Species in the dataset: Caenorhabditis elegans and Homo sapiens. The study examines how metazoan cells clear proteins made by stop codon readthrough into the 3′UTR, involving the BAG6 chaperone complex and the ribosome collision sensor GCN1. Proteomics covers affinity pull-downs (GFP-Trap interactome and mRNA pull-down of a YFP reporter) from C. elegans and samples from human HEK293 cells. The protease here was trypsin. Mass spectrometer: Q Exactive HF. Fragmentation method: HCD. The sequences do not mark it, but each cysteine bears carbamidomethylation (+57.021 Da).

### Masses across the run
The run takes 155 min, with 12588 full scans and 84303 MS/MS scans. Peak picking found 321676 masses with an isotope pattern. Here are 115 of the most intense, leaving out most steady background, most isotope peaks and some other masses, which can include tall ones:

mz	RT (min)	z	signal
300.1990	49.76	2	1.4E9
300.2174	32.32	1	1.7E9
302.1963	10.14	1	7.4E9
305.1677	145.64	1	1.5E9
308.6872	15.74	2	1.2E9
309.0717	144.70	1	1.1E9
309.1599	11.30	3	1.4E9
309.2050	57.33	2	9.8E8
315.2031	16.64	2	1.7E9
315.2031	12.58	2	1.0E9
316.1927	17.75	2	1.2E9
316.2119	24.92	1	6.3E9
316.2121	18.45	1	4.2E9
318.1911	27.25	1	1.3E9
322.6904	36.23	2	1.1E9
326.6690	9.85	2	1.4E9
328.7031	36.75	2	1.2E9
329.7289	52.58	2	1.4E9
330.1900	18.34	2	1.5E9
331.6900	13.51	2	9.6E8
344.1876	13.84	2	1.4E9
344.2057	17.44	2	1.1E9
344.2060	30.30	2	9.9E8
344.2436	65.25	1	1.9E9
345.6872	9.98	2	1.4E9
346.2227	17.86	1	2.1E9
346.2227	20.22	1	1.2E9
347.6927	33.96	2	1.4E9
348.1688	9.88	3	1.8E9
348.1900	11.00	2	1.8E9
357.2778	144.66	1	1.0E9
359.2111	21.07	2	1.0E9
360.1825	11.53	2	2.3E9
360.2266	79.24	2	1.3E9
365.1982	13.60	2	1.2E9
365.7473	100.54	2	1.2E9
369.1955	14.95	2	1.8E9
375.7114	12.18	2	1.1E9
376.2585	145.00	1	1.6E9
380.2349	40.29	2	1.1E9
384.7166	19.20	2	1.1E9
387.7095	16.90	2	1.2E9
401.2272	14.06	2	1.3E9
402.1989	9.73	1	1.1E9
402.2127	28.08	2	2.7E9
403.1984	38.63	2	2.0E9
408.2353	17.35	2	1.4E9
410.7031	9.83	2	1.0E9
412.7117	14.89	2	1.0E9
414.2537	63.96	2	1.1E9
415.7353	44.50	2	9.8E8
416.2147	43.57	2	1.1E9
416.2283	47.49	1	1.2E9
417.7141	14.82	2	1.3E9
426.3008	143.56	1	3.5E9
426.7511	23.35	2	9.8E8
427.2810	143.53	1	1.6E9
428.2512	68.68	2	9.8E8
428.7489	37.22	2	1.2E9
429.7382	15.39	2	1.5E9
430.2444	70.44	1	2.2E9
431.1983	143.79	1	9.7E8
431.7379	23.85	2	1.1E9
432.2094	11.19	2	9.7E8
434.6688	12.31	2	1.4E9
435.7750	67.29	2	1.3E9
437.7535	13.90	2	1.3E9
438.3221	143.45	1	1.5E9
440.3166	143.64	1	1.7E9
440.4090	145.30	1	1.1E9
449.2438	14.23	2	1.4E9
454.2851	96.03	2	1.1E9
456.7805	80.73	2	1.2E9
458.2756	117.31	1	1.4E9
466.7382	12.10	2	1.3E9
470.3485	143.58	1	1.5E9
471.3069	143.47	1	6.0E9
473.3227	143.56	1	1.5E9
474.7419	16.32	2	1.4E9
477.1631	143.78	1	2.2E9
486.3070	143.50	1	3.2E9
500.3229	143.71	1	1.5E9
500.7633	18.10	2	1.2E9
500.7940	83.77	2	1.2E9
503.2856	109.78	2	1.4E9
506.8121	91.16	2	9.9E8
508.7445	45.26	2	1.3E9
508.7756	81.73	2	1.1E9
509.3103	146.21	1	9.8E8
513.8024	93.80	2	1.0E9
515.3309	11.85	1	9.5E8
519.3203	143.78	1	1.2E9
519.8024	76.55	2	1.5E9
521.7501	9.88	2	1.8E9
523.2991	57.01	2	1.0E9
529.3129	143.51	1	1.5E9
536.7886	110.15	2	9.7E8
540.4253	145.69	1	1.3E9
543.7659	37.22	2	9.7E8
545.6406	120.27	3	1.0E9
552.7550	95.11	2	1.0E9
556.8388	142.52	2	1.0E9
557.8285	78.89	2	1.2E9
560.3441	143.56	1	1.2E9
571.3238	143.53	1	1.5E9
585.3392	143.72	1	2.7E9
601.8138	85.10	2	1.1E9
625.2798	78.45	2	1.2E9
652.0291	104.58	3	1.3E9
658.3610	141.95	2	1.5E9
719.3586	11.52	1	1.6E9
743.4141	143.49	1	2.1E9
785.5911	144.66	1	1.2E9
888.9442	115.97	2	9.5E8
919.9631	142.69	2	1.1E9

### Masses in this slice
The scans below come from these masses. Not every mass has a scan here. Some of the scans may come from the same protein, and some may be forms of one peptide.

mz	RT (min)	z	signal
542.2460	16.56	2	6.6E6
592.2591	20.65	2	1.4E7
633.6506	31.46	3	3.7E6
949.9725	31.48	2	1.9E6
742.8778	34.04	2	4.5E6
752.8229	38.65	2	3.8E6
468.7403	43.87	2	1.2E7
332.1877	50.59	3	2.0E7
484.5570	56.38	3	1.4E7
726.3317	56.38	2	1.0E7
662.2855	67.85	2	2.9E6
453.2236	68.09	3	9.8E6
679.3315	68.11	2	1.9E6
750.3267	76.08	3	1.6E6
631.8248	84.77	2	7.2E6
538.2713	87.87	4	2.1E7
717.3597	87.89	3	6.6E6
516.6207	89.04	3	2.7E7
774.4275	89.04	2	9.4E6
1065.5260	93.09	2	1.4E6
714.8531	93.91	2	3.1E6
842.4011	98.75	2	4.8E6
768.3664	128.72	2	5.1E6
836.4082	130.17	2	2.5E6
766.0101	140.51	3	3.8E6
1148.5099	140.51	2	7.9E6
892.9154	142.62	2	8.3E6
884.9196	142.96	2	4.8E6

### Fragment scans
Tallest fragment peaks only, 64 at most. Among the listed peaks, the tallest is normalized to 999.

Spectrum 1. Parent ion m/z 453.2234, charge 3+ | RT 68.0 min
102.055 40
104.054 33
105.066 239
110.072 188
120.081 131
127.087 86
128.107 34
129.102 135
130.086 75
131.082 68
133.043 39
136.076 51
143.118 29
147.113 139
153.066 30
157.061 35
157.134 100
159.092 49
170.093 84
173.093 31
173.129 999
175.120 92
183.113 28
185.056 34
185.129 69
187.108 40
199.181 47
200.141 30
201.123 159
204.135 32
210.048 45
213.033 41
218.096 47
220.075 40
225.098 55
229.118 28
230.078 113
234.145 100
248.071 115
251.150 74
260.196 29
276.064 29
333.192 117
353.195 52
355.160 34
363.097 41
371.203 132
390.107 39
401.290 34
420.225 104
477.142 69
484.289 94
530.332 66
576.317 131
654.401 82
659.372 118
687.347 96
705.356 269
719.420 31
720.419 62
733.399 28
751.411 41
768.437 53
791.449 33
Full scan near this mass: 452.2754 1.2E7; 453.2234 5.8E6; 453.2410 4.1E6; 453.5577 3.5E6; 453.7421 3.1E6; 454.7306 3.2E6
Candidates:
#1 SCDNLNGLLHSK, almost certain
Peak identities: [(147.113, "y(1) +K"), (234.145, "y(2) +S"), (371.203, "y(3) +H"), (484.289, "y(4) +L"), (654.401, "y(6) +GL"), (768.437, "y(7) +N"), (248.071, "b(2) +SC"), (363.097, "b(3) +D"), (477.142, "b(4) +N"), (129.102, "y(1)-H2O"), (130.086, "y(1)-NH3"), (353.195, "y(3)-H2O"), (751.411, "y(7)-NH3"), (220.075, "a(2)"), (390.107, "CDN internal"), (110.072, "immonium H"), (133.043, "immonium C(cam)")]

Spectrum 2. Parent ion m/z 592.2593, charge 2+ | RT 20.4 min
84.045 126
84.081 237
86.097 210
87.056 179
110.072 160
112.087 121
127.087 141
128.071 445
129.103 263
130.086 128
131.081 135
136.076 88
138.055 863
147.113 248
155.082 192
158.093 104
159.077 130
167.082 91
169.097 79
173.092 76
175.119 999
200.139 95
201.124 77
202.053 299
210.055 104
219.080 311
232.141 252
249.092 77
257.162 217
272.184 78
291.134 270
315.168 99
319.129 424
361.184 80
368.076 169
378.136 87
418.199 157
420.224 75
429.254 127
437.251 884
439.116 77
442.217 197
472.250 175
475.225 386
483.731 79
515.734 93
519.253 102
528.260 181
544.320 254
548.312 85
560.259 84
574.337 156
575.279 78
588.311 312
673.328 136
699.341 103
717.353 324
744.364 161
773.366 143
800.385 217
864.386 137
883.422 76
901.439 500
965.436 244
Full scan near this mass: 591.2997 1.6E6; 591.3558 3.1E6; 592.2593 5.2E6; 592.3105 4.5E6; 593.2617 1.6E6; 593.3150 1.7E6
Candidates:
#1 AM(ox)TM(ox)EINEGR, almost certain
Peak identities: [(175.119, "y(1) +R"), (232.141, "y(2) +G"), (361.184, "y(3) +E"), (475.225, "y(4) +N"), (588.311, "y(5) +I"), (717.353, "y(6) +E"), (864.386, "y(7) +M(ox)"), (965.436, "y(8) +T"), (219.080, "b(2) +AM(ox)"), (158.093, "y(1)-NH3"), (699.341, "y(6)-H2O"), (800.385, "y(7)-CH4SO"), (901.439, "y(8)-CH4SO"), (155.082, "b(2)-CH4SO"), (560.259, "p-CH4SO++"), (378.136, "TM(ox)E internal"), (84.045, "immonium E-H2O"), (86.097, "immonium L/I"), (87.056, "immonium N"), (112.087, "immonium R-NH3")]

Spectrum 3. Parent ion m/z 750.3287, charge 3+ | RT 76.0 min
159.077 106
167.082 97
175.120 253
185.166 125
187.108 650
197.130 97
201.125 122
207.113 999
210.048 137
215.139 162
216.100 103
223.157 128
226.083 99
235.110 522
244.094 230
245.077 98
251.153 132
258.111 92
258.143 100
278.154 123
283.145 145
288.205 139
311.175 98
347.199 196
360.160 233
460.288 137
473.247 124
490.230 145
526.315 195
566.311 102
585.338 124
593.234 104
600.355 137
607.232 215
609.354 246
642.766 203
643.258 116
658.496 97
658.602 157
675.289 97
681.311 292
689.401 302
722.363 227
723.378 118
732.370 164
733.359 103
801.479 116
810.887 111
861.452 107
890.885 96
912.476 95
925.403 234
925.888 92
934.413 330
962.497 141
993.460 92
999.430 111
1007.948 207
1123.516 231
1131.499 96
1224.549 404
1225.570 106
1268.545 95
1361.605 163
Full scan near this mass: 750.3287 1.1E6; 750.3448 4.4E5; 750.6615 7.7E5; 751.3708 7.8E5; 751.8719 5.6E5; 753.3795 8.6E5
Candidates: none found

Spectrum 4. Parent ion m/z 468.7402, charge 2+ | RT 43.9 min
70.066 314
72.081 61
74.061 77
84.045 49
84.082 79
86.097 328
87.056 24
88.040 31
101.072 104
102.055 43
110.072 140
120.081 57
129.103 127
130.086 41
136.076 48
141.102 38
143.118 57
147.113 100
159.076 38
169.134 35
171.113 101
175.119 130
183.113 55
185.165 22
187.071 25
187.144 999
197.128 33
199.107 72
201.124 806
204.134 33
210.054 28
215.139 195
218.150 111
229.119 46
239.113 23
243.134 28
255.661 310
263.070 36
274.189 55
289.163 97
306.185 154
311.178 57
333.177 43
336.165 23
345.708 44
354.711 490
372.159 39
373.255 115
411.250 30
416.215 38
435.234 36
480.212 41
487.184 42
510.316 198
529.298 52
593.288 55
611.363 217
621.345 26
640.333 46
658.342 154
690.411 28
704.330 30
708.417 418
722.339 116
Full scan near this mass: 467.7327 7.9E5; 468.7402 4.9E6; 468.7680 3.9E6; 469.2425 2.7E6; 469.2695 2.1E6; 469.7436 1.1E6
Candidates:
#1 TLELM(ox)DAK, almost certain
Peak identities: [(147.113, "y(1) +K"), (218.150, "y(2) +A"), (333.177, "y(3) +D"), (480.212, "y(4) +M(ox)"), (722.339, "y(6) +EL"), (215.139, "b(2) +TL"), (129.103, "y(1)-H2O"), (130.086, "y(1)-NH3"), (201.124, "y(2)-NH3"), (416.215, "y(4)-CH4SO"), (529.298, "y(5)-CH4SO"), (658.342, "y(6)-CH4SO"), (704.330, "y(6)-H2O"), (197.128, "b(2)-H2O"), (74.061, "a(1)"), (187.144, "a(2)"), (84.045, "immonium E-H2O"), (84.082, "immonium K-NH3"), (86.097, "immonium L/I"), (88.040, "immonium D"), (102.055, "immonium E")]

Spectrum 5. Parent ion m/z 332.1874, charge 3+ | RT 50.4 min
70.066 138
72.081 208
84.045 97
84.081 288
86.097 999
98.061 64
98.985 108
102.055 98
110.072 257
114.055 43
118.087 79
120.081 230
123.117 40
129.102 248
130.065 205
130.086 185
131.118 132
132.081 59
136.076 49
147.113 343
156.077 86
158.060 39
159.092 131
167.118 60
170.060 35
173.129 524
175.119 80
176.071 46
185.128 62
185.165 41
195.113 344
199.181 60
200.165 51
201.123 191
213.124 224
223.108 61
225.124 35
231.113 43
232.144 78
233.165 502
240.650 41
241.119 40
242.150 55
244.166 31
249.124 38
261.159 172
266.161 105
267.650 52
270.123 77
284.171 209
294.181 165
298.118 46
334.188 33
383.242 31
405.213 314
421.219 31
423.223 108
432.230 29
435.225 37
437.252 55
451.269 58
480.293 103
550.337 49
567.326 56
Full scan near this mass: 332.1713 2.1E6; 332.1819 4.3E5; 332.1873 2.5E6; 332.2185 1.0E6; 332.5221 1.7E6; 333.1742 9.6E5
Candidates:
#1 LQWSPVHK, almost certain
Peak identities: [(147.113, "y(1) +K"), (284.171, "y(2) +H"), (383.242, "y(3) +V"), (480.293, "y(4) +P"), (240.650, "y(4)++"), (567.326, "y(5) +S"), (242.150, "b(2) +LQ"), (129.102, "y(1)-H2O"), (130.086, "y(1)-NH3"), (266.161, "y(2)-H2O"), (432.230, "y(7)-H2O++"), (225.124, "b(2)-NH3"), (334.188, "PVH internal"), (421.219, "SPVH internal"), (70.066, "immonium P"), (72.081, "immonium V"), (84.045, "immonium Q-NH3"), (84.081, "immonium K-NH3"), (86.097, "immonium L/I"), (110.072, "immonium H"), (159.092, "immonium W")]

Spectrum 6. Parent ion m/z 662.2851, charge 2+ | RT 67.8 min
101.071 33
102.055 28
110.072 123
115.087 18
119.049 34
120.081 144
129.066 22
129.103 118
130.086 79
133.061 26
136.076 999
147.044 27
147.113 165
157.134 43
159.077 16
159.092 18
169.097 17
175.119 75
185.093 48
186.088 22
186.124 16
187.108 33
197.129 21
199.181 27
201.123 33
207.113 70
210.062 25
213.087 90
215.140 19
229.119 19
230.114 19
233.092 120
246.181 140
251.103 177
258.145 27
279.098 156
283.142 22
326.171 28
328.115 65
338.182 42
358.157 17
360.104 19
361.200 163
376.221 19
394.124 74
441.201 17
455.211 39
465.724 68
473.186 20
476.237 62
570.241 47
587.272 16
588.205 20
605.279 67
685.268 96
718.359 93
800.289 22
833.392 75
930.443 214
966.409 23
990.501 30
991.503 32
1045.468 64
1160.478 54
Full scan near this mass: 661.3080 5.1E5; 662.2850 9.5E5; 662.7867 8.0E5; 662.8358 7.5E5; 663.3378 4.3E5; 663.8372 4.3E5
Candidates:
#1 YDDPDLEDDVK, almost certain
Peak identities: [(147.113, "y(1) +K"), (246.181, "y(2) +V"), (476.237, "y(4) +DD"), (605.279, "y(5) +E"), (718.359, "y(6) +L"), (833.392, "y(7) +D"), (930.443, "y(8) +P"), (465.724, "y(8)++"), (1045.468, "y(9) +D"), (279.098, "b(2) +YD"), (394.124, "b(3) +D"), (129.103, "y(1)-H2O"), (130.086, "y(1)-NH3"), (587.272, "y(5)-H2O"), (251.103, "a(2)"), (185.093, "DP-CO internal"), (201.123, "DL-CO internal"), (213.087, "DP internal"), (229.119, "DL internal"), (326.171, "PDL internal"), (328.115, "DDP internal"), (360.104, "EDD internal"), (441.201, "DPDL internal"), (455.211, "PDLE internal"), (473.186, "DLED internal"), (570.241, "PDLED internal"), (685.268, "PDLEDD internal"), (102.055, "immonium E"), (136.076, "immonium Y")]

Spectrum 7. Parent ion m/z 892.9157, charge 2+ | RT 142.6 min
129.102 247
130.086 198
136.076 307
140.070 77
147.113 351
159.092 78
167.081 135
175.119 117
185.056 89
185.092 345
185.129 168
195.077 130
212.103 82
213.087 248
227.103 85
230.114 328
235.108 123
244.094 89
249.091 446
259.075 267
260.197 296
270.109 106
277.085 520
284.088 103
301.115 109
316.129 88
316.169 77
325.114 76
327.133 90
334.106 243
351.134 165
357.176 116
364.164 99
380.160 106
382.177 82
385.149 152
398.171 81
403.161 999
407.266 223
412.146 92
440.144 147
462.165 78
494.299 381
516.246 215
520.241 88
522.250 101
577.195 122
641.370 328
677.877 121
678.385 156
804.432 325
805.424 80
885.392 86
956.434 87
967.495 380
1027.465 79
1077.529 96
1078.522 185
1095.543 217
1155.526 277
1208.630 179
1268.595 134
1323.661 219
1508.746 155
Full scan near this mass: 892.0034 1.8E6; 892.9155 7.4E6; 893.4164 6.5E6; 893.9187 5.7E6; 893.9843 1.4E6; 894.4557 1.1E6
Candidates:
#1 M(ox)EGQDLQYYFSFLK, almost certain
Peak identities: [(147.113, "y(1) +K"), (260.197, "y(2) +L"), (407.266, "y(3) +F"), (494.299, "y(4) +S"), (641.370, "y(5) +F"), (804.432, "y(6) +Y"), (967.495, "y(7) +Y"), (1095.543, "y(8) +Q"), (1208.630, "y(9) +L"), (1323.661, "y(10) +D"), (1508.746, "y(12) +GQ"), (277.085, "b(2) +M(ox)E"), (334.106, "b(3) +G"), (462.165, "b(4) +Q"), (577.195, "b(5) +D"), (129.102, "y(1)-H2O"), (130.086, "y(1)-NH3"), (1077.529, "y(8)-H2O"), (1078.522, "y(8)-NH3"), (213.087, "b(2)-CH4SO"), (259.075, "b(2)-H2O"), (270.109, "b(3)-CH4SO"), (398.171, "b(4)-CH4SO"), (249.091, "a(2)"), (235.108, "FS internal"), (244.094, "QD internal"), (301.115, "GQD internal"), (327.133, "YY internal"), (357.176, "QDL internal"), (364.164, "FSF-H2O internal"), (382.177, "FSF internal"), (520.241, "DLQY internal"), (136.076, "immonium Y")]

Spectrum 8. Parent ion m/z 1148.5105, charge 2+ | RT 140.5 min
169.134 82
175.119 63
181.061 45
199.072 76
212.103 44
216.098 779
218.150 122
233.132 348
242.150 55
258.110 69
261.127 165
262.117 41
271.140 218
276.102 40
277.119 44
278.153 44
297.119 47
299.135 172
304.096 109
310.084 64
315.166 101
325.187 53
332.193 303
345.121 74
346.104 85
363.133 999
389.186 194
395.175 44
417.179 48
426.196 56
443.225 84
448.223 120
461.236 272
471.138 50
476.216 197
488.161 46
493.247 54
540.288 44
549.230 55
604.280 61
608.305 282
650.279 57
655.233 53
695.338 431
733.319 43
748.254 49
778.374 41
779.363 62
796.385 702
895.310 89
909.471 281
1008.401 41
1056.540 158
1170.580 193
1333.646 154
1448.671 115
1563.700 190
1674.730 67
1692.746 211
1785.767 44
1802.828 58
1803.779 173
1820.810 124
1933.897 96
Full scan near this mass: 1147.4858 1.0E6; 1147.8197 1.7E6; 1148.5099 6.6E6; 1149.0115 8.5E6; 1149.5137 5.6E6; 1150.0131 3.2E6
Candidates:
#1 SQM(ox)IQEDDYNFITSFENAK, almost certain
Peak identities: [(218.150, "y(2) +AK"), (332.193, "y(3) +N"), (461.236, "y(4) +E"), (608.305, "y(5) +F"), (695.338, "y(6) +S"), (796.385, "y(7) +T"), (909.471, "y(8) +I"), (1056.540, "y(9) +F"), (1170.580, "y(10) +N"), (1333.646, "y(11) +Y"), (1448.671, "y(12) +D"), (1563.700, "y(13) +D"), (1692.746, "y(14) +E"), (1820.810, "y(15) +Q"), (1933.897, "y(16) +I"), (216.098, "b(2) +SQ"), (363.133, "b(3) +M(ox)"), (476.216, "b(4) +I"), (604.280, "b(5) +Q"), (733.319, "b(6) +E"), (315.166, "y(3)-NH3"), (443.225, "y(4)-H2O"), (778.374, "y(7)-H2O"), (779.363, "y(7)-NH3"), (1674.730, "y(14)-H2O"), (1803.779, "y(15)-NH3"), (199.072, "b(2)-NH3"), (299.135, "b(3)-CH4SO"), (345.121, "b(3)-H2O"), (346.104, "b(3)-NH3"), (448.223, "a(4)"), (233.132, "M(ox)I-CO internal"), (242.150, "IQ internal"), (258.110, "QE internal"), (261.127, "M(ox)I internal"), (262.117, "NF internal"), (276.102, "QM(ox) internal"), (277.119, "FE internal"), (389.186, "QM(ox)I internal"), (488.161, "QEDD internal")]

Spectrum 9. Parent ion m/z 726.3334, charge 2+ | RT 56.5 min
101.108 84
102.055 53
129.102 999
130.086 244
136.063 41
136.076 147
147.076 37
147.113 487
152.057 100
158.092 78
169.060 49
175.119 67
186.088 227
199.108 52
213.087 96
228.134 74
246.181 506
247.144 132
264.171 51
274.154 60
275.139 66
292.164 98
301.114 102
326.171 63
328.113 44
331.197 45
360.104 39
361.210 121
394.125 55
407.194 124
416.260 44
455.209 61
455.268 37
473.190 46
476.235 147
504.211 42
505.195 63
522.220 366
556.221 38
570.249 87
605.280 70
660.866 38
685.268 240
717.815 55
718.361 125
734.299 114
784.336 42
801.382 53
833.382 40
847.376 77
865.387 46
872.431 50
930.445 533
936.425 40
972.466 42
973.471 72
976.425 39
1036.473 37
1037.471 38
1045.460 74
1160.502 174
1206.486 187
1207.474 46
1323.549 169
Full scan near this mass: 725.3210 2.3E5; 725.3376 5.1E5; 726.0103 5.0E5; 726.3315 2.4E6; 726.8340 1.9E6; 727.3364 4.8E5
Against scan 6, the neutral mass is about 128.10 Da heavier. The peaks in common include scan 6's y(1), y(2), y(4), y(5), y(6), y(7), y(8) and y(9). Moved by the same mass: scan 6's b(2) to 407.194 (b(3) here), b(3) to 522.220 (b(4) here).
Candidates:
#1 KYDDPDLEDDVK, almost certain
Peak identities: [(147.113, "y(1) +K"), (246.181, "y(2) +V"), (361.210, "y(3) +D"), (476.235, "y(4) +D"), (605.280, "y(5) +E"), (718.361, "y(6) +L"), (833.382, "y(7) +D"), (930.445, "y(8) +P"), (1045.460, "y(9) +D"), (1160.502, "y(10) +D"), (1323.549, "y(11) +Y"), (292.164, "b(2) +KY"), (407.194, "b(3) +D"), (522.220, "b(4) +D"), (734.299, "b(6) +PD"), (847.376, "b(7) +L"), (976.425, "b(8) +E"), (1206.486, "b(10) +DD"), (129.102, "y(1)-H2O"), (130.086, "y(1)-NH3"), (274.154, "b(2)-H2O"), (275.139, "b(2)-NH3"), (504.211, "b(4)-H2O"), (505.195, "b(4)-NH3"), (101.108, "a(1)"), (264.171, "a(2)"), (717.815, "p-NH3++"), (213.087, "DP internal"), (326.171, "PDL internal"), (328.113, "DDP internal"), (360.104, "EDD internal"), (394.125, "YDD internal"), (473.190, "DLED internal"), (685.268, "PDLEDD internal"), (102.055, "immonium E"), (136.076, "immonium Y")]

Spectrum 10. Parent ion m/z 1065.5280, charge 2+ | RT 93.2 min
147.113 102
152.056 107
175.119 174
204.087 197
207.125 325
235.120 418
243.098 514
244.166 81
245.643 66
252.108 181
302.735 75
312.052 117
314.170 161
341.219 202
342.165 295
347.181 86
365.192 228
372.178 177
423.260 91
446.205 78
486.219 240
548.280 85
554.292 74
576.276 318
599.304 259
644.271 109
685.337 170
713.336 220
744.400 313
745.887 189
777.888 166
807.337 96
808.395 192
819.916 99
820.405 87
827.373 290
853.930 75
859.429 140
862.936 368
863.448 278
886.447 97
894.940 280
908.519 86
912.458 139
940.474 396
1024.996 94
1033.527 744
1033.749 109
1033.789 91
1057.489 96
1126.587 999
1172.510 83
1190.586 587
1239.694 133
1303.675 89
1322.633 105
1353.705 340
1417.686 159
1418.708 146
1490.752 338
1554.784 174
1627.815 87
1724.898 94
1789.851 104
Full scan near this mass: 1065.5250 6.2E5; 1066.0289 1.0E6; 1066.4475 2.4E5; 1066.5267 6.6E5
Candidates:
#1 (ac)-AEVPHHNIPAVDM(ox)LNATSR, almost certain
Peak identities: [(175.119, "y(1) +R"), (548.280, "y(5)"), (808.395, "y(7) +M(ox)L"), (1190.586, "y(11)"), (1303.675, "y(12) +I"), (1417.686, "y(13) +N"), (1554.784, "y(14) +H"), (777.888, "y(14)++"), (894.940, "y(16)++ +PH"), (243.098, "b(2) +(ac)-AE"), (342.165, "b(3) +V"), (576.276, "b(5) +PH"), (713.336, "b(6) +H"), (827.373, "b(7) +N"), (940.474, "b(8) +I"), (1322.633, "b(12)"), (744.400, "y(7)-CH4SO"), (859.429, "y(8)-CH4SO"), (1126.587, "y(11)-CH4SO"), (1353.705, "y(13)-CH4SO"), (745.887, "y(14)-CH4SO++"), (886.447, "y(16)-NH3++"), (314.170, "a(3)"), (685.337, "a(6)"), (1033.527, "p-CH4SO++"), (365.192, "HNI internal"), (372.178, "PHH internal"), (446.205, "M(ox)LNA internal"), (486.219, "PHHN internal"), (599.304, "PHHNI internal")]

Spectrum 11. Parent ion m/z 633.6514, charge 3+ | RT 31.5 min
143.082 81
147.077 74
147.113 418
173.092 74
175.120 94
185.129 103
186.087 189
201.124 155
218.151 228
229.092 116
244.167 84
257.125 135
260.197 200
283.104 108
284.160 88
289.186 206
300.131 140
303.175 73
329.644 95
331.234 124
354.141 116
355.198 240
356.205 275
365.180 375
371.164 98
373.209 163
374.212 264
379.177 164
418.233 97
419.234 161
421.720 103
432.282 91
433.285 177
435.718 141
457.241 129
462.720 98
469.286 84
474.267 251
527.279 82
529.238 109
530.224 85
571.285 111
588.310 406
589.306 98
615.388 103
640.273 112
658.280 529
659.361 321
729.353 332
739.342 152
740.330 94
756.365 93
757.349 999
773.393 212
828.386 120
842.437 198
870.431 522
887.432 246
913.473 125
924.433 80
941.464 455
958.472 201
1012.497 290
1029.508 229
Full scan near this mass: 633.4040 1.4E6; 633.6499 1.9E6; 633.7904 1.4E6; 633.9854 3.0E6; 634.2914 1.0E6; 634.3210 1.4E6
Candidates:
#1 EERDQVLAANNANGQAAK, almost certain
Peak identities: [(147.113, "y(1) +K"), (218.151, "y(2) +A"), (289.186, "y(3) +A"), (474.267, "y(5) +GQ"), (588.310, "y(6) +N"), (773.393, "y(8) +NA"), (887.432, "y(9) +N"), (958.472, "y(10) +A"), (1029.508, "y(11) +A"), (530.224, "b(4)"), (658.280, "b(5) +Q"), (329.644, "b(5)++"), (757.349, "b(6) +V"), (379.177, "b(6)++"), (870.431, "b(7) +L"), (435.718, "b(7)++"), (941.464, "b(8) +A"), (1012.497, "b(9) +A"), (201.124, "y(2)-NH3"), (457.241, "y(5)-NH3"), (571.285, "y(6)-NH3"), (756.365, "y(8)-NH3"), (640.273, "b(5)-H2O"), (739.342, "b(6)-H2O"), (740.330, "b(6)-NH3"), (924.433, "b(8)-NH3"), (462.720, "b(8)-NH3++"), (729.353, "a(6)"), (842.437, "a(7)"), (913.473, "a(8)"), (143.082, "AA internal"), (185.129, "LA internal"), (186.087, "AN internal"), (229.092, "NN internal"), (257.125, "AAN internal"), (300.131, "ANN internal"), (371.164, "AANN internal"), (529.238, "ERDQ internal")]

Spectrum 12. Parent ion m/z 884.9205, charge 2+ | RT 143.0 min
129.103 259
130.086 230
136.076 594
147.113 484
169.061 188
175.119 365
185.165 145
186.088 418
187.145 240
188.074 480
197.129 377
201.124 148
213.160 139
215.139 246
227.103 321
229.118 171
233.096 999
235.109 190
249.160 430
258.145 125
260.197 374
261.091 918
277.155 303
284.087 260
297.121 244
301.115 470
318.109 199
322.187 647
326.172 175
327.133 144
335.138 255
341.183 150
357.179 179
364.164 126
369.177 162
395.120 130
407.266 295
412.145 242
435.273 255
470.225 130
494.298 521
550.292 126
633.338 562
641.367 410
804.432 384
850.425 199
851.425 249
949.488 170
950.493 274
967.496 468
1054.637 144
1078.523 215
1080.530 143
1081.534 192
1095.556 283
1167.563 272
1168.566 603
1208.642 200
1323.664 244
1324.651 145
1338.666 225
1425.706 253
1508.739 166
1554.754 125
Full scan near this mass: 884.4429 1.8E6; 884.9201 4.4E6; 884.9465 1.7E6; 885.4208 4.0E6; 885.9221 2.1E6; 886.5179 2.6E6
Compared with scan 7, this peptide measures about 15.99 Da lighter. Recurring here: that scan's y(4), y(5), y(6), y(7), y(8), y(9), y(10) and y(12). Shifted by that mass: scan 7's b(2) to 261.091, b(3) to 318.109.
Candidates:
#1 MEGQDLQYYFSFLK, almost certain
Peak identities: [(147.113, "y(1) +K"), (260.197, "y(2) +L"), (407.266, "y(3) +F"), (494.298, "y(4) +S"), (641.367, "y(5) +F"), (804.432, "y(6) +Y"), (967.496, "y(7) +Y"), (1095.556, "y(8) +Q"), (1208.642, "y(9) +L"), (1323.664, "y(10) +D"), (1508.739, "y(12) +GQ"), (261.091, "b(2) +ME"), (318.109, "b(3) +G"), (129.103, "y(1)-H2O"), (130.086, "y(1)-NH3"), (949.488, "y(7)-H2O"), (1078.523, "y(8)-NH3"), (233.096, "a(2)"), (301.115, "GQD internal"), (357.179, "QDL internal"), (136.076, "immonium Y")]

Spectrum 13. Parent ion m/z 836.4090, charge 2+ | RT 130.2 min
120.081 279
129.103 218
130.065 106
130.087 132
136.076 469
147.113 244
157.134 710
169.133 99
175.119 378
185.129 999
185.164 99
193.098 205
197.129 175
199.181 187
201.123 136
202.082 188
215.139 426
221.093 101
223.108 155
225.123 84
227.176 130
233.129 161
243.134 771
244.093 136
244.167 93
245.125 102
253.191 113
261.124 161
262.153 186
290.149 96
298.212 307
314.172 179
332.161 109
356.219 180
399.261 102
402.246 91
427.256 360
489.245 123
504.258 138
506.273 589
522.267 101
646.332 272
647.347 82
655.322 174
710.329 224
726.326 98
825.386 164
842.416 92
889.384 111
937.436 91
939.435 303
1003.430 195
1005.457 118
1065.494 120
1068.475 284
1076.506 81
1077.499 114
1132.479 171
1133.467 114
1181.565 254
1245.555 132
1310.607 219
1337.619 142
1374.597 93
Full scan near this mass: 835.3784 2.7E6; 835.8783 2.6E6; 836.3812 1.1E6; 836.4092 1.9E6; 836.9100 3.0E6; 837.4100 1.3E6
Candidates:
#1 AIIELENYGM(diox)PFSR, highly likely
Peak identities: [(175.119, "y(1) +R"), (262.153, "y(2) +S"), (506.273, "y(4) +PF"), (726.326, "y(6) +GM(diox)"), (889.384, "y(7) +Y"), (1003.430, "y(8) +N"), (1132.479, "y(9) +E"), (1245.555, "y(10) +L"), (1374.597, "y(11) +E"), (185.129, "b(2) +AI"), (298.212, "b(3) +I"), (427.256, "b(4) +E"), (245.125, "y(2)-NH3"), (489.245, "y(4)-NH3"), (157.134, "a(2)"), (399.261, "a(4)"), (332.161, "PFS internal"), (356.219, "IIE internal"), (120.081, "immonium F"), (136.076, "immonium Y")]

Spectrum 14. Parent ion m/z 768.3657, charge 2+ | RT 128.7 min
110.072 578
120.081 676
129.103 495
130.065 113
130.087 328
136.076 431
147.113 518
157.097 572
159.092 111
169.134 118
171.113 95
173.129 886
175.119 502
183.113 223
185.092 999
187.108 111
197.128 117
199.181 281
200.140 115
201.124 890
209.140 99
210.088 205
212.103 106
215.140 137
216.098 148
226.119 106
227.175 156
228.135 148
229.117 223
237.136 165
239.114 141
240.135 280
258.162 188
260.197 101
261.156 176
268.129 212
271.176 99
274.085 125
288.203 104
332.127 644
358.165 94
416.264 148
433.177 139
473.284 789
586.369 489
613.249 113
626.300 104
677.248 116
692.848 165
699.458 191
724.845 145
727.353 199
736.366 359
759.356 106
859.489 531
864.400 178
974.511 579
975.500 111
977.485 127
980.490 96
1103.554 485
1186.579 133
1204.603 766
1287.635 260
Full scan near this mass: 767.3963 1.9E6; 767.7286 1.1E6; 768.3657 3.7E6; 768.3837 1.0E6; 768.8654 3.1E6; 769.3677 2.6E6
Candidates: no confident match

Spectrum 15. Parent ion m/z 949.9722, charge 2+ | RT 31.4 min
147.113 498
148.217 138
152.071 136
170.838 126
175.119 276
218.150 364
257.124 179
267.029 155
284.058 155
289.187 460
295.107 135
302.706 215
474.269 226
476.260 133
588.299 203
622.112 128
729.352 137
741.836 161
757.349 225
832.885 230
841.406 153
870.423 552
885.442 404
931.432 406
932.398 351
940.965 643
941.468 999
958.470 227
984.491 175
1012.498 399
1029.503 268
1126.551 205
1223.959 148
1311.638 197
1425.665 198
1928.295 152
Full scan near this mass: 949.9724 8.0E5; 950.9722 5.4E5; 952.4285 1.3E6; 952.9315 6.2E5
Same neutral mass as scan 11, in a different charge state and at about the same time. The peaks in common include scan 11's b(9), y(1), y(2), y(3), y(5), y(6), y(10) and y(11).
Candidates:
#1 EERDQVLAANNANGQAAK, almost certain
Peak identities: [(147.113, "y(1) +K"), (218.150, "y(2) +A"), (289.187, "y(3) +A"), (474.269, "y(5) +GQ"), (588.299, "y(6) +N"), (958.470, "y(10)"), (1029.503, "y(11) +A"), (885.442, "y(17)++"), (757.349, "b(6)"), (870.423, "b(7) +L"), (941.468, "b(8) +A"), (1012.498, "b(9) +A"), (1126.551, "b(10) +N"), (1311.638, "b(12) +NA"), (1425.665, "b(13) +N"), (741.836, "b(14)++ +G"), (841.406, "b(16)++ +QA"), (832.885, "b(16)-NH3++"), (729.352, "a(6)"), (940.965, "p-H2O++"), (257.124, "AAN internal")]

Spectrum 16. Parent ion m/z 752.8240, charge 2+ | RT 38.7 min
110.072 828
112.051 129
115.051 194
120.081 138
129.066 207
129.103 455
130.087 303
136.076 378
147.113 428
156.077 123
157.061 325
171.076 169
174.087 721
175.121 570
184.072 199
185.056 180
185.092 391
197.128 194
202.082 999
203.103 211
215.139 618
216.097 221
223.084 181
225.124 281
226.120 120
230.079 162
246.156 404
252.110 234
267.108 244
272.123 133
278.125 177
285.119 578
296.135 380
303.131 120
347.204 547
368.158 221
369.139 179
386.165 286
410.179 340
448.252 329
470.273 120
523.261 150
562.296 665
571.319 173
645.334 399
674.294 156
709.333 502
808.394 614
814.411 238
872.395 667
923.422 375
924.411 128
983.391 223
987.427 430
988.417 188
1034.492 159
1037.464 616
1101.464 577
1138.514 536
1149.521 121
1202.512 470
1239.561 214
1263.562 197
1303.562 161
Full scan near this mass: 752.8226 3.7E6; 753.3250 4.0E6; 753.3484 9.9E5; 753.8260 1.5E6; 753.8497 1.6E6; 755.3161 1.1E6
Candidates:
#1 NSTTNDYM(ox)NTTAR, almost certain
Peak identities: [(175.121, "y(1) +R"), (246.156, "y(2) +A"), (347.204, "y(3) +T"), (448.252, "y(4) +T"), (562.296, "y(5) +N"), (709.333, "y(6) +M(ox)"), (872.395, "y(7) +Y"), (987.427, "y(8) +D"), (1101.464, "y(9) +N"), (1202.512, "y(10) +T"), (1303.562, "y(11) +T"), (202.082, "b(2) +NS"), (303.131, "b(3) +T"), (645.334, "y(6)-CH4SO"), (808.394, "y(7)-CH4SO"), (923.422, "y(8)-CH4SO"), (1037.464, "y(9)-CH4SO"), (1138.514, "y(10)-CH4SO"), (1239.561, "y(11)-CH4SO"), (184.072, "b(2)-H2O"), (185.056, "b(2)-NH3"), (285.119, "b(3)-H2O"), (386.165, "b(4)-H2O"), (174.087, "a(2)"), (185.092, "TT-H2O internal"), (203.103, "TT internal"), (216.097, "TN internal"), (230.079, "ND internal"), (136.076, "immonium Y")]

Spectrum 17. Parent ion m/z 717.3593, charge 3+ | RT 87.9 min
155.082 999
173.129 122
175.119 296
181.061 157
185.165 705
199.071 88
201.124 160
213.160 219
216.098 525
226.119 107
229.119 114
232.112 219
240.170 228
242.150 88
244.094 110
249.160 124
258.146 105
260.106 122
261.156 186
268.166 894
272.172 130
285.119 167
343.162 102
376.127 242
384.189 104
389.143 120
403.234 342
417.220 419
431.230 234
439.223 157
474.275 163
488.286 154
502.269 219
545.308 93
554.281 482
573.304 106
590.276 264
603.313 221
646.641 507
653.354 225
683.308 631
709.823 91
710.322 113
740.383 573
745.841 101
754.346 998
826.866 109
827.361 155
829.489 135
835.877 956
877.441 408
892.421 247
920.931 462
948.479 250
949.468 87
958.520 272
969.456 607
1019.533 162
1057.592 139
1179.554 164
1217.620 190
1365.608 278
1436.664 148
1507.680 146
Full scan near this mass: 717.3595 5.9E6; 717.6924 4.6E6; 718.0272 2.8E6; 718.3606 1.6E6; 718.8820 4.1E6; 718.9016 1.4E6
Candidates:
#1 VIPGLYAAGECAAHSVHGANR, almost certain
Peak identities: [(175.119, "y(1) +R"), (417.220, "y(4) +GAN"), (554.281, "y(5) +H"), (653.354, "y(6) +V"), (740.383, "y(7) +S"), (877.441, "y(8) +H"), (439.223, "y(8)++"), (948.479, "y(9) +A"), (1179.554, "y(11) +CA"), (590.276, "y(11)++"), (1365.608, "y(13) +GE"), (683.308, "y(13)++"), (1507.680, "y(15) +AA"), (754.346, "y(15)++"), (835.877, "y(16)++ +Y"), (892.421, "y(17)++ +L"), (920.931, "y(18)++ +G"), (969.456, "y(19)++ +P"), (646.641, "y(19)+++"), (213.160, "b(2) +VI"), (709.823, "y(14)-H2O++"), (826.866, "y(16)-H2O++"), (827.361, "y(16)-NH3++"), (185.165, "a(2)"), (155.082, "PG internal"), (268.166, "IPG internal"), (431.230, "PGLY internal"), (502.269, "PGLYA internal"), (573.304, "PGLYAA internal"), (710.322, "y(14)-H2O++ M+1")]

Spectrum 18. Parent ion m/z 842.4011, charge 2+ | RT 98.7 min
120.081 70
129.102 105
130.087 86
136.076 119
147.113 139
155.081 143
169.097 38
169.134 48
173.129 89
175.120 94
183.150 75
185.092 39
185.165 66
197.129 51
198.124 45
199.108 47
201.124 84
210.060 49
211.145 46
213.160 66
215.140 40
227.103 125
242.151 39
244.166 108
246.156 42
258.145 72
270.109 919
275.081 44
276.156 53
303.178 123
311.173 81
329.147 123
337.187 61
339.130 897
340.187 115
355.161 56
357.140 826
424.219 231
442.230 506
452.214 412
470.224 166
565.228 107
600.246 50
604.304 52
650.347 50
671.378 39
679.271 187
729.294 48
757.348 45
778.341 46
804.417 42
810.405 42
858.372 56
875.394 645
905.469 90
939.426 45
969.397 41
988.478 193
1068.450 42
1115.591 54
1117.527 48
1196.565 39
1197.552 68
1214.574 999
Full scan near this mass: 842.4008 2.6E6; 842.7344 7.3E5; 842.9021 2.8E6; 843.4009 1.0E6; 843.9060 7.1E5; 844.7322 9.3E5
Candidates:
#1 PGDSIPELPVNCEEK, almost certain
Peak identities: [(147.113, "y(1) +K"), (276.156, "y(2) +E"), (565.228, "y(4) +CE"), (679.271, "y(5) +N"), (778.341, "y(6) +V"), (875.394, "y(7) +P"), (988.478, "y(8) +L"), (1117.527, "y(9) +E"), (1214.574, "y(10) +P"), (155.081, "b(2) +PG"), (270.109, "b(3) +D"), (357.140, "b(4) +S"), (470.224, "b(5) +I"), (129.102, "y(1)-H2O"), (130.087, "y(1)-NH3"), (258.145, "y(2)-H2O"), (858.372, "y(7)-NH3"), (1196.565, "y(10)-H2O"), (1197.552, "y(10)-NH3"), (339.130, "b(4)-H2O"), (452.214, "b(5)-H2O"), (329.147, "a(4)"), (442.230, "a(5)"), (169.134, "PV-CO internal"), (173.129, "SI-CO internal"), (183.150, "IP-CO internal"), (197.129, "PV internal"), (199.108, "PE-CO internal"), (201.124, "SI internal"), (211.145, "IP internal"), (227.103, "PE internal"), (275.081, "NC internal"), (311.173, "PVN internal"), (340.187, "IPE internal"), (600.246, "PVNCE internal"), (650.347, "PELPVN internal")]

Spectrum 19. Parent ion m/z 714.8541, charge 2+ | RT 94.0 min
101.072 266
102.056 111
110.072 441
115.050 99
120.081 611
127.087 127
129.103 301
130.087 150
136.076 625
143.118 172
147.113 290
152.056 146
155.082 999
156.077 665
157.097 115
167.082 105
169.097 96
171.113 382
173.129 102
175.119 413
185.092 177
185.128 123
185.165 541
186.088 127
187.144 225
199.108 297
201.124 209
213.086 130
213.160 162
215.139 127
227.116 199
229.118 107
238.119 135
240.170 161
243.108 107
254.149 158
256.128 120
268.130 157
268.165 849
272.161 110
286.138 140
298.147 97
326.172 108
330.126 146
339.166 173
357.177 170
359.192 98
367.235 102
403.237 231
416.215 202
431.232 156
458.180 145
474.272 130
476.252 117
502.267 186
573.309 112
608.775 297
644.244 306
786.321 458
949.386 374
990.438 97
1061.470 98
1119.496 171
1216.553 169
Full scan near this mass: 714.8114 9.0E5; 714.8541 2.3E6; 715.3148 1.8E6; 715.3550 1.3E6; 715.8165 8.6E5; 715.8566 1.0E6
Relative to scan 17, the neutral mass is about 721.36 Da lighter. Recurring here: that scan's b(2). Moved by the same mass: scan 17's y(8) to 156.077 (y(1) here), y(9) to 227.116 (y(2) here), y(11) to 458.180 (y(4) here), y(13) to 644.244 (y(6) here), y(15) to 786.321 (y(8) here).
Candidates:
#1 VIPGLYAAGECAAH, almost certain
Peak identities: [(156.077, "y(1) +H"), (227.116, "y(2) +A"), (298.147, "y(3) +A"), (458.180, "y(4) +C"), (644.244, "y(6) +GE"), (786.321, "y(8) +AA"), (949.386, "y(9) +Y"), (1119.496, "y(11) +GL"), (1216.553, "y(12) +P"), (608.775, "y(12)++"), (213.160, "b(2) +VI"), (367.235, "b(4) +PG"), (185.165, "a(2)"), (268.165, "IPG internal"), (431.232, "PGLY internal"), (502.267, "PGLYA internal"), (102.056, "immonium E"), (110.072, "immonium H"), (136.076, "immonium Y")]

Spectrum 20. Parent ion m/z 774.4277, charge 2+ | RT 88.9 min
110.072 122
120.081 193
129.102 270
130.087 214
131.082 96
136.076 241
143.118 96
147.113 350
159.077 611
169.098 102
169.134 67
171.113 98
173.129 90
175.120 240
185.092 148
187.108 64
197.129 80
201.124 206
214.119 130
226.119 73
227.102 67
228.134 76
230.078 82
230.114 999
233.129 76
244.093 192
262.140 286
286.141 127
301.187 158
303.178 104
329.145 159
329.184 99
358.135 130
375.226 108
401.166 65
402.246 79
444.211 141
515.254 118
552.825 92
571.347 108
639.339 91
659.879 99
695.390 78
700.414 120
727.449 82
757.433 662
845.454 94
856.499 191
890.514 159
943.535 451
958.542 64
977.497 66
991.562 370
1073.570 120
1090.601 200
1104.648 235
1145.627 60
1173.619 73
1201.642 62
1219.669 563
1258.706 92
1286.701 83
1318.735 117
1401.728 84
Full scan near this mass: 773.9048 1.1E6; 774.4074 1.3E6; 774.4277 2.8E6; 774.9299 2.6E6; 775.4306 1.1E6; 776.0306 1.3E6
Candidates:
#1 TGAVDLTYRPVIDK, almost certain
Peak identities: [(147.113, "y(1) +K"), (262.140, "y(2) +D"), (375.226, "y(3) +I"), (571.347, "y(5) +PV"), (727.449, "y(6) +R"), (890.514, "y(7) +Y"), (991.562, "y(8) +T"), (1104.648, "y(9) +L"), (552.825, "y(9)++"), (1219.669, "y(10) +D"), (1318.735, "y(11) +V"), (659.879, "y(11)++"), (695.390, "y(12)++ +A"), (159.077, "b(2) +TG"), (230.114, "b(3) +A"), (329.184, "b(4) +V"), (444.211, "b(5) +D"), (977.497, "b(9)"), (1173.619, "b(11) +PV"), (1286.701, "b(12) +I"), (1401.728, "b(13) +D"), (129.102, "y(1)-H2O"), (130.087, "y(1)-NH3"), (1201.642, "y(10)-H2O"), (131.082, "a(2)"), (301.187, "a(4)"), (1145.627, "a(11)"), (143.118, "AV-CO internal"), (169.134, "PV-CO internal"), (171.113, "AV internal"), (197.129, "PV internal"), (228.134, "GAV internal"), (286.141, "AVD internal"), (136.076, "immonium Y")]

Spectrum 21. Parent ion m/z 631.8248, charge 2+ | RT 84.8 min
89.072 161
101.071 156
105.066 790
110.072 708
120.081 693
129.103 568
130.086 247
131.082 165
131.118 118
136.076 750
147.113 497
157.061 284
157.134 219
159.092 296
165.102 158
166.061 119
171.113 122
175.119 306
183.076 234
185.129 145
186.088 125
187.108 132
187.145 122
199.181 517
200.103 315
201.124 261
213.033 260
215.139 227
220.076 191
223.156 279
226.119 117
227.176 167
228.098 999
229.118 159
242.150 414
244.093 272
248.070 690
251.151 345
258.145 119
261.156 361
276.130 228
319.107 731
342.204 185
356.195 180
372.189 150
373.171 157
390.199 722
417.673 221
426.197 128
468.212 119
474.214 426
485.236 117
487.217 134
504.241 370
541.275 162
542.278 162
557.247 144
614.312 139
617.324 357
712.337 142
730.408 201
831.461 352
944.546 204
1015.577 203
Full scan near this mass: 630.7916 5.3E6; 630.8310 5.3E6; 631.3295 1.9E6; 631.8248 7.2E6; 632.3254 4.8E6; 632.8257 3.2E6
Candidates:
#1 SCALTILNENK, almost certain
Peak identities: [(147.113, "y(1) +K"), (261.156, "y(2) +N"), (390.199, "y(3) +E"), (504.241, "y(4) +N"), (617.324, "y(5) +L"), (730.408, "y(6) +I"), (831.461, "y(7) +T"), (944.546, "y(8) +L"), (1015.577, "y(9) +A"), (248.070, "b(2) +SC"), (319.107, "b(3) +A"), (129.103, "y(1)-H2O"), (130.086, "y(1)-NH3"), (372.189, "y(3)-H2O"), (373.171, "y(3)-NH3"), (487.217, "y(4)-NH3"), (220.076, "a(2)")]

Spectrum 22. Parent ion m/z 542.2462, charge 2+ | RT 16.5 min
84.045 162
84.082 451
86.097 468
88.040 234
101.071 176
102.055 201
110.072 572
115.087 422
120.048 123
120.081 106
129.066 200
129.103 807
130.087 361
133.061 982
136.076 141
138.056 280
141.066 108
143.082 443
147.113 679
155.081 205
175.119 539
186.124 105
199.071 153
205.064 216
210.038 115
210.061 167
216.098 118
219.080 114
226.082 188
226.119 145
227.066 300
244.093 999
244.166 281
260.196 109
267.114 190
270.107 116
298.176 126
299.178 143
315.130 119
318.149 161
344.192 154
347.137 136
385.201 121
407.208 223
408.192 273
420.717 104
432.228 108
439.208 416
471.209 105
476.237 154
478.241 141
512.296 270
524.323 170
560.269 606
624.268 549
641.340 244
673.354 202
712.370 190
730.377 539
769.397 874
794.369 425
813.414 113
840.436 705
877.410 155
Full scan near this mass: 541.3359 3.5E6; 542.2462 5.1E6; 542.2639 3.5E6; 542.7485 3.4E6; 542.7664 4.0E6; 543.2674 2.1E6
Candidates:
#1 AAM(ox)GLSEGGM(ox)K, almost certain
Peak identities: [(147.113, "y(1) +K"), (408.192, "y(4) +GGM(ox)"), (624.268, "y(6) +SE"), (794.369, "y(8) +GL"), (471.209, "y(9)++ +M(ox)"), (143.082, "b(2) +AA"), (347.137, "b(4) +M(ox)G"), (129.103, "y(1)-H2O"), (130.087, "y(1)-NH3"), (344.192, "y(4)-CH4SO"), (560.269, "y(6)-CH4SO"), (673.354, "y(7)-CH4SO"), (730.377, "y(8)-CH4SO"), (877.410, "y(9)-CH4SO"), (439.208, "y(9)-CH4SO++"), (226.119, "b(3)-CH4SO"), (115.087, "a(2)"), (318.149, "M(ox)GL internal"), (84.045, "immonium E-H2O"), (84.082, "immonium K-NH3"), (86.097, "immonium L/I"), (102.055, "immonium E")]
Further peaks fit a co-eluting peptide: DQAGAESHLR, 2+, precursor 542.26. Ions: y(1) 175.119, b(2) 244.093, b(3) 315.130, y(4) 512.296, y(5) 641.340, y(6) 712.370, y(7) 769.397, y(8) 840.436

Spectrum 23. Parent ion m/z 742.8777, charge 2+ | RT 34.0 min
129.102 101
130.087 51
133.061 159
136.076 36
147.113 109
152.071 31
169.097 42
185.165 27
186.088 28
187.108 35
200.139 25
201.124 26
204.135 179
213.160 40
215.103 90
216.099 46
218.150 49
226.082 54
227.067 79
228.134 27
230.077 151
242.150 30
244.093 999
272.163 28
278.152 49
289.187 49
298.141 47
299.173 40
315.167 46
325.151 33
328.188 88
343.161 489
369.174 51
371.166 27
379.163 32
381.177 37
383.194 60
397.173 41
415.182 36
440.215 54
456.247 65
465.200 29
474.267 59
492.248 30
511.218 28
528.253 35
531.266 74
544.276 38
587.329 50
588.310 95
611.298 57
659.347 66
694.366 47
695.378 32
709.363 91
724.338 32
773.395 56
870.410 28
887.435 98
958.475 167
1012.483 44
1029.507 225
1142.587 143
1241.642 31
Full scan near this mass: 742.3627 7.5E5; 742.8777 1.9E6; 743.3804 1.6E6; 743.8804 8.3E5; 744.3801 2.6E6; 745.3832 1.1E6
Relative to scan 15, the neutral mass is about 414.19 Da lighter. Shared peaks include that scan's y(1), y(2), y(3), y(5), y(6), y(10) and y(11). Shifted by that mass: that scan's b(6) to 343.161 (b(3) here).
Candidates:
#1 DQVLAANNANGQAAK, almost certain
Peak identities: [(147.113, "y(1) +K"), (218.150, "y(2) +A"), (289.187, "y(3) +A"), (474.267, "y(5) +GQ"), (588.310, "y(6) +N"), (659.347, "y(7) +A"), (773.395, "y(8) +N"), (887.435, "y(9) +N"), (958.475, "y(10) +A"), (1029.507, "y(11) +A"), (1142.587, "y(12) +L"), (244.093, "b(2) +DQ"), (343.161, "b(3) +V"), (456.247, "b(4) +L"), (129.102, "y(1)-H2O"), (130.087, "y(1)-NH3"), (200.139, "y(2)-H2O"), (201.124, "y(2)-NH3"), (272.163, "y(3)-NH3"), (870.410, "y(9)-NH3"), (1012.483, "y(11)-NH3"), (226.082, "b(2)-H2O"), (227.067, "b(2)-NH3"), (325.151, "b(3)-H2O"), (216.099, "a(2)"), (315.167, "a(3)"), (185.165, "VL-CO internal"), (186.088, "AN internal"), (213.160, "VL internal"), (228.134, "QV internal"), (371.166, "AANN internal")]

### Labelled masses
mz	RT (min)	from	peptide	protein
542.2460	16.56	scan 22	AAM(ox)GLSEGGM(ox)K	sdha-2
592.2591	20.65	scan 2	AM(ox)TM(ox)EINEGR	sdha-2
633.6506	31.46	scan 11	EERDQVLAANNANGQAAK	vha-15
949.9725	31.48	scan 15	EERDQVLAANNANGQAAK	vha-15
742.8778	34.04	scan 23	DQVLAANNANGQAAK	vha-15
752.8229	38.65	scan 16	NSTTNDYM(ox)NTTAR	vha-15
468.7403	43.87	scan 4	TLELM(ox)DAK	vha-15
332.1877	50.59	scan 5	LQWSPVHK	vha-15
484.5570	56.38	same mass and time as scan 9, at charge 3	KYDDPDLEDDVK	vha-15
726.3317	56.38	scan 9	KYDDPDLEDDVK	vha-15
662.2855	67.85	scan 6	YDDPDLEDDVK	vha-15
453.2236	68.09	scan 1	SCDNLNGLLHSK	sdha-2
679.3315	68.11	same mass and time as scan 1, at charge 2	SCDNLNGLLHSK	sdha-2
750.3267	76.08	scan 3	unknown	-
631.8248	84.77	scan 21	SCALTILNENK	sdha-2
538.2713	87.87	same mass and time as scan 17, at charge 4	VIPGLYAAGECAAHSVHGANR	sdha-2
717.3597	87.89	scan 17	VIPGLYAAGECAAHSVHGANR	sdha-2
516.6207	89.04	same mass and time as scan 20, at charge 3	TGAVDLTYRPVIDK	sdha-2
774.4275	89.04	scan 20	TGAVDLTYRPVIDK	sdha-2
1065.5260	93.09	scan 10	(ac)-AEVPHHNIPAVDM(ox)LNATSR	vha-15
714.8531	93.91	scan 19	VIPGLYAAGECAAH	sdha-2
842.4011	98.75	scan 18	PGDSIPELPVNCEEK	sdha-2
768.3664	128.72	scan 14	unknown	-
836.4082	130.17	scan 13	AIIELENYGM(diox)PFSR	sdha-2
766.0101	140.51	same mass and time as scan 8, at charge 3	SQM(ox)IQEDDYNFITSFENAK	vha-15
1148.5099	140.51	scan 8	SQM(ox)IQEDDYNFITSFENAK	vha-15
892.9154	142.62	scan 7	M(ox)EGQDLQYYFSFLK	vha-15
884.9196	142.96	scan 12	MEGQDLQYYFSFLK	vha-15

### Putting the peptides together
- Scans 1, 2, 13, 17, 18, 19, 20, 21 and 22: 9 peptides of Succinate dehydrogenase [ubiquinone] flavoprotein subunit, mitochondrial (sdha-2, O44954). These scans cover residues 50-60, 123-136, 320-329, 406-426, 441-478 and 610-623 of its 640 residues.
- Scans 4, 5, 6, 7, 8, 9, 10, 11, 12, 15, 16 and 23: 10 peptides of Probable V-type proton ATPase subunit H 2 (vha-15, Q22494). These scans cover residues 2-20, 41-59, 62-79, 160-173, 178-190, 304-323 and 351-358 of its 470 residues.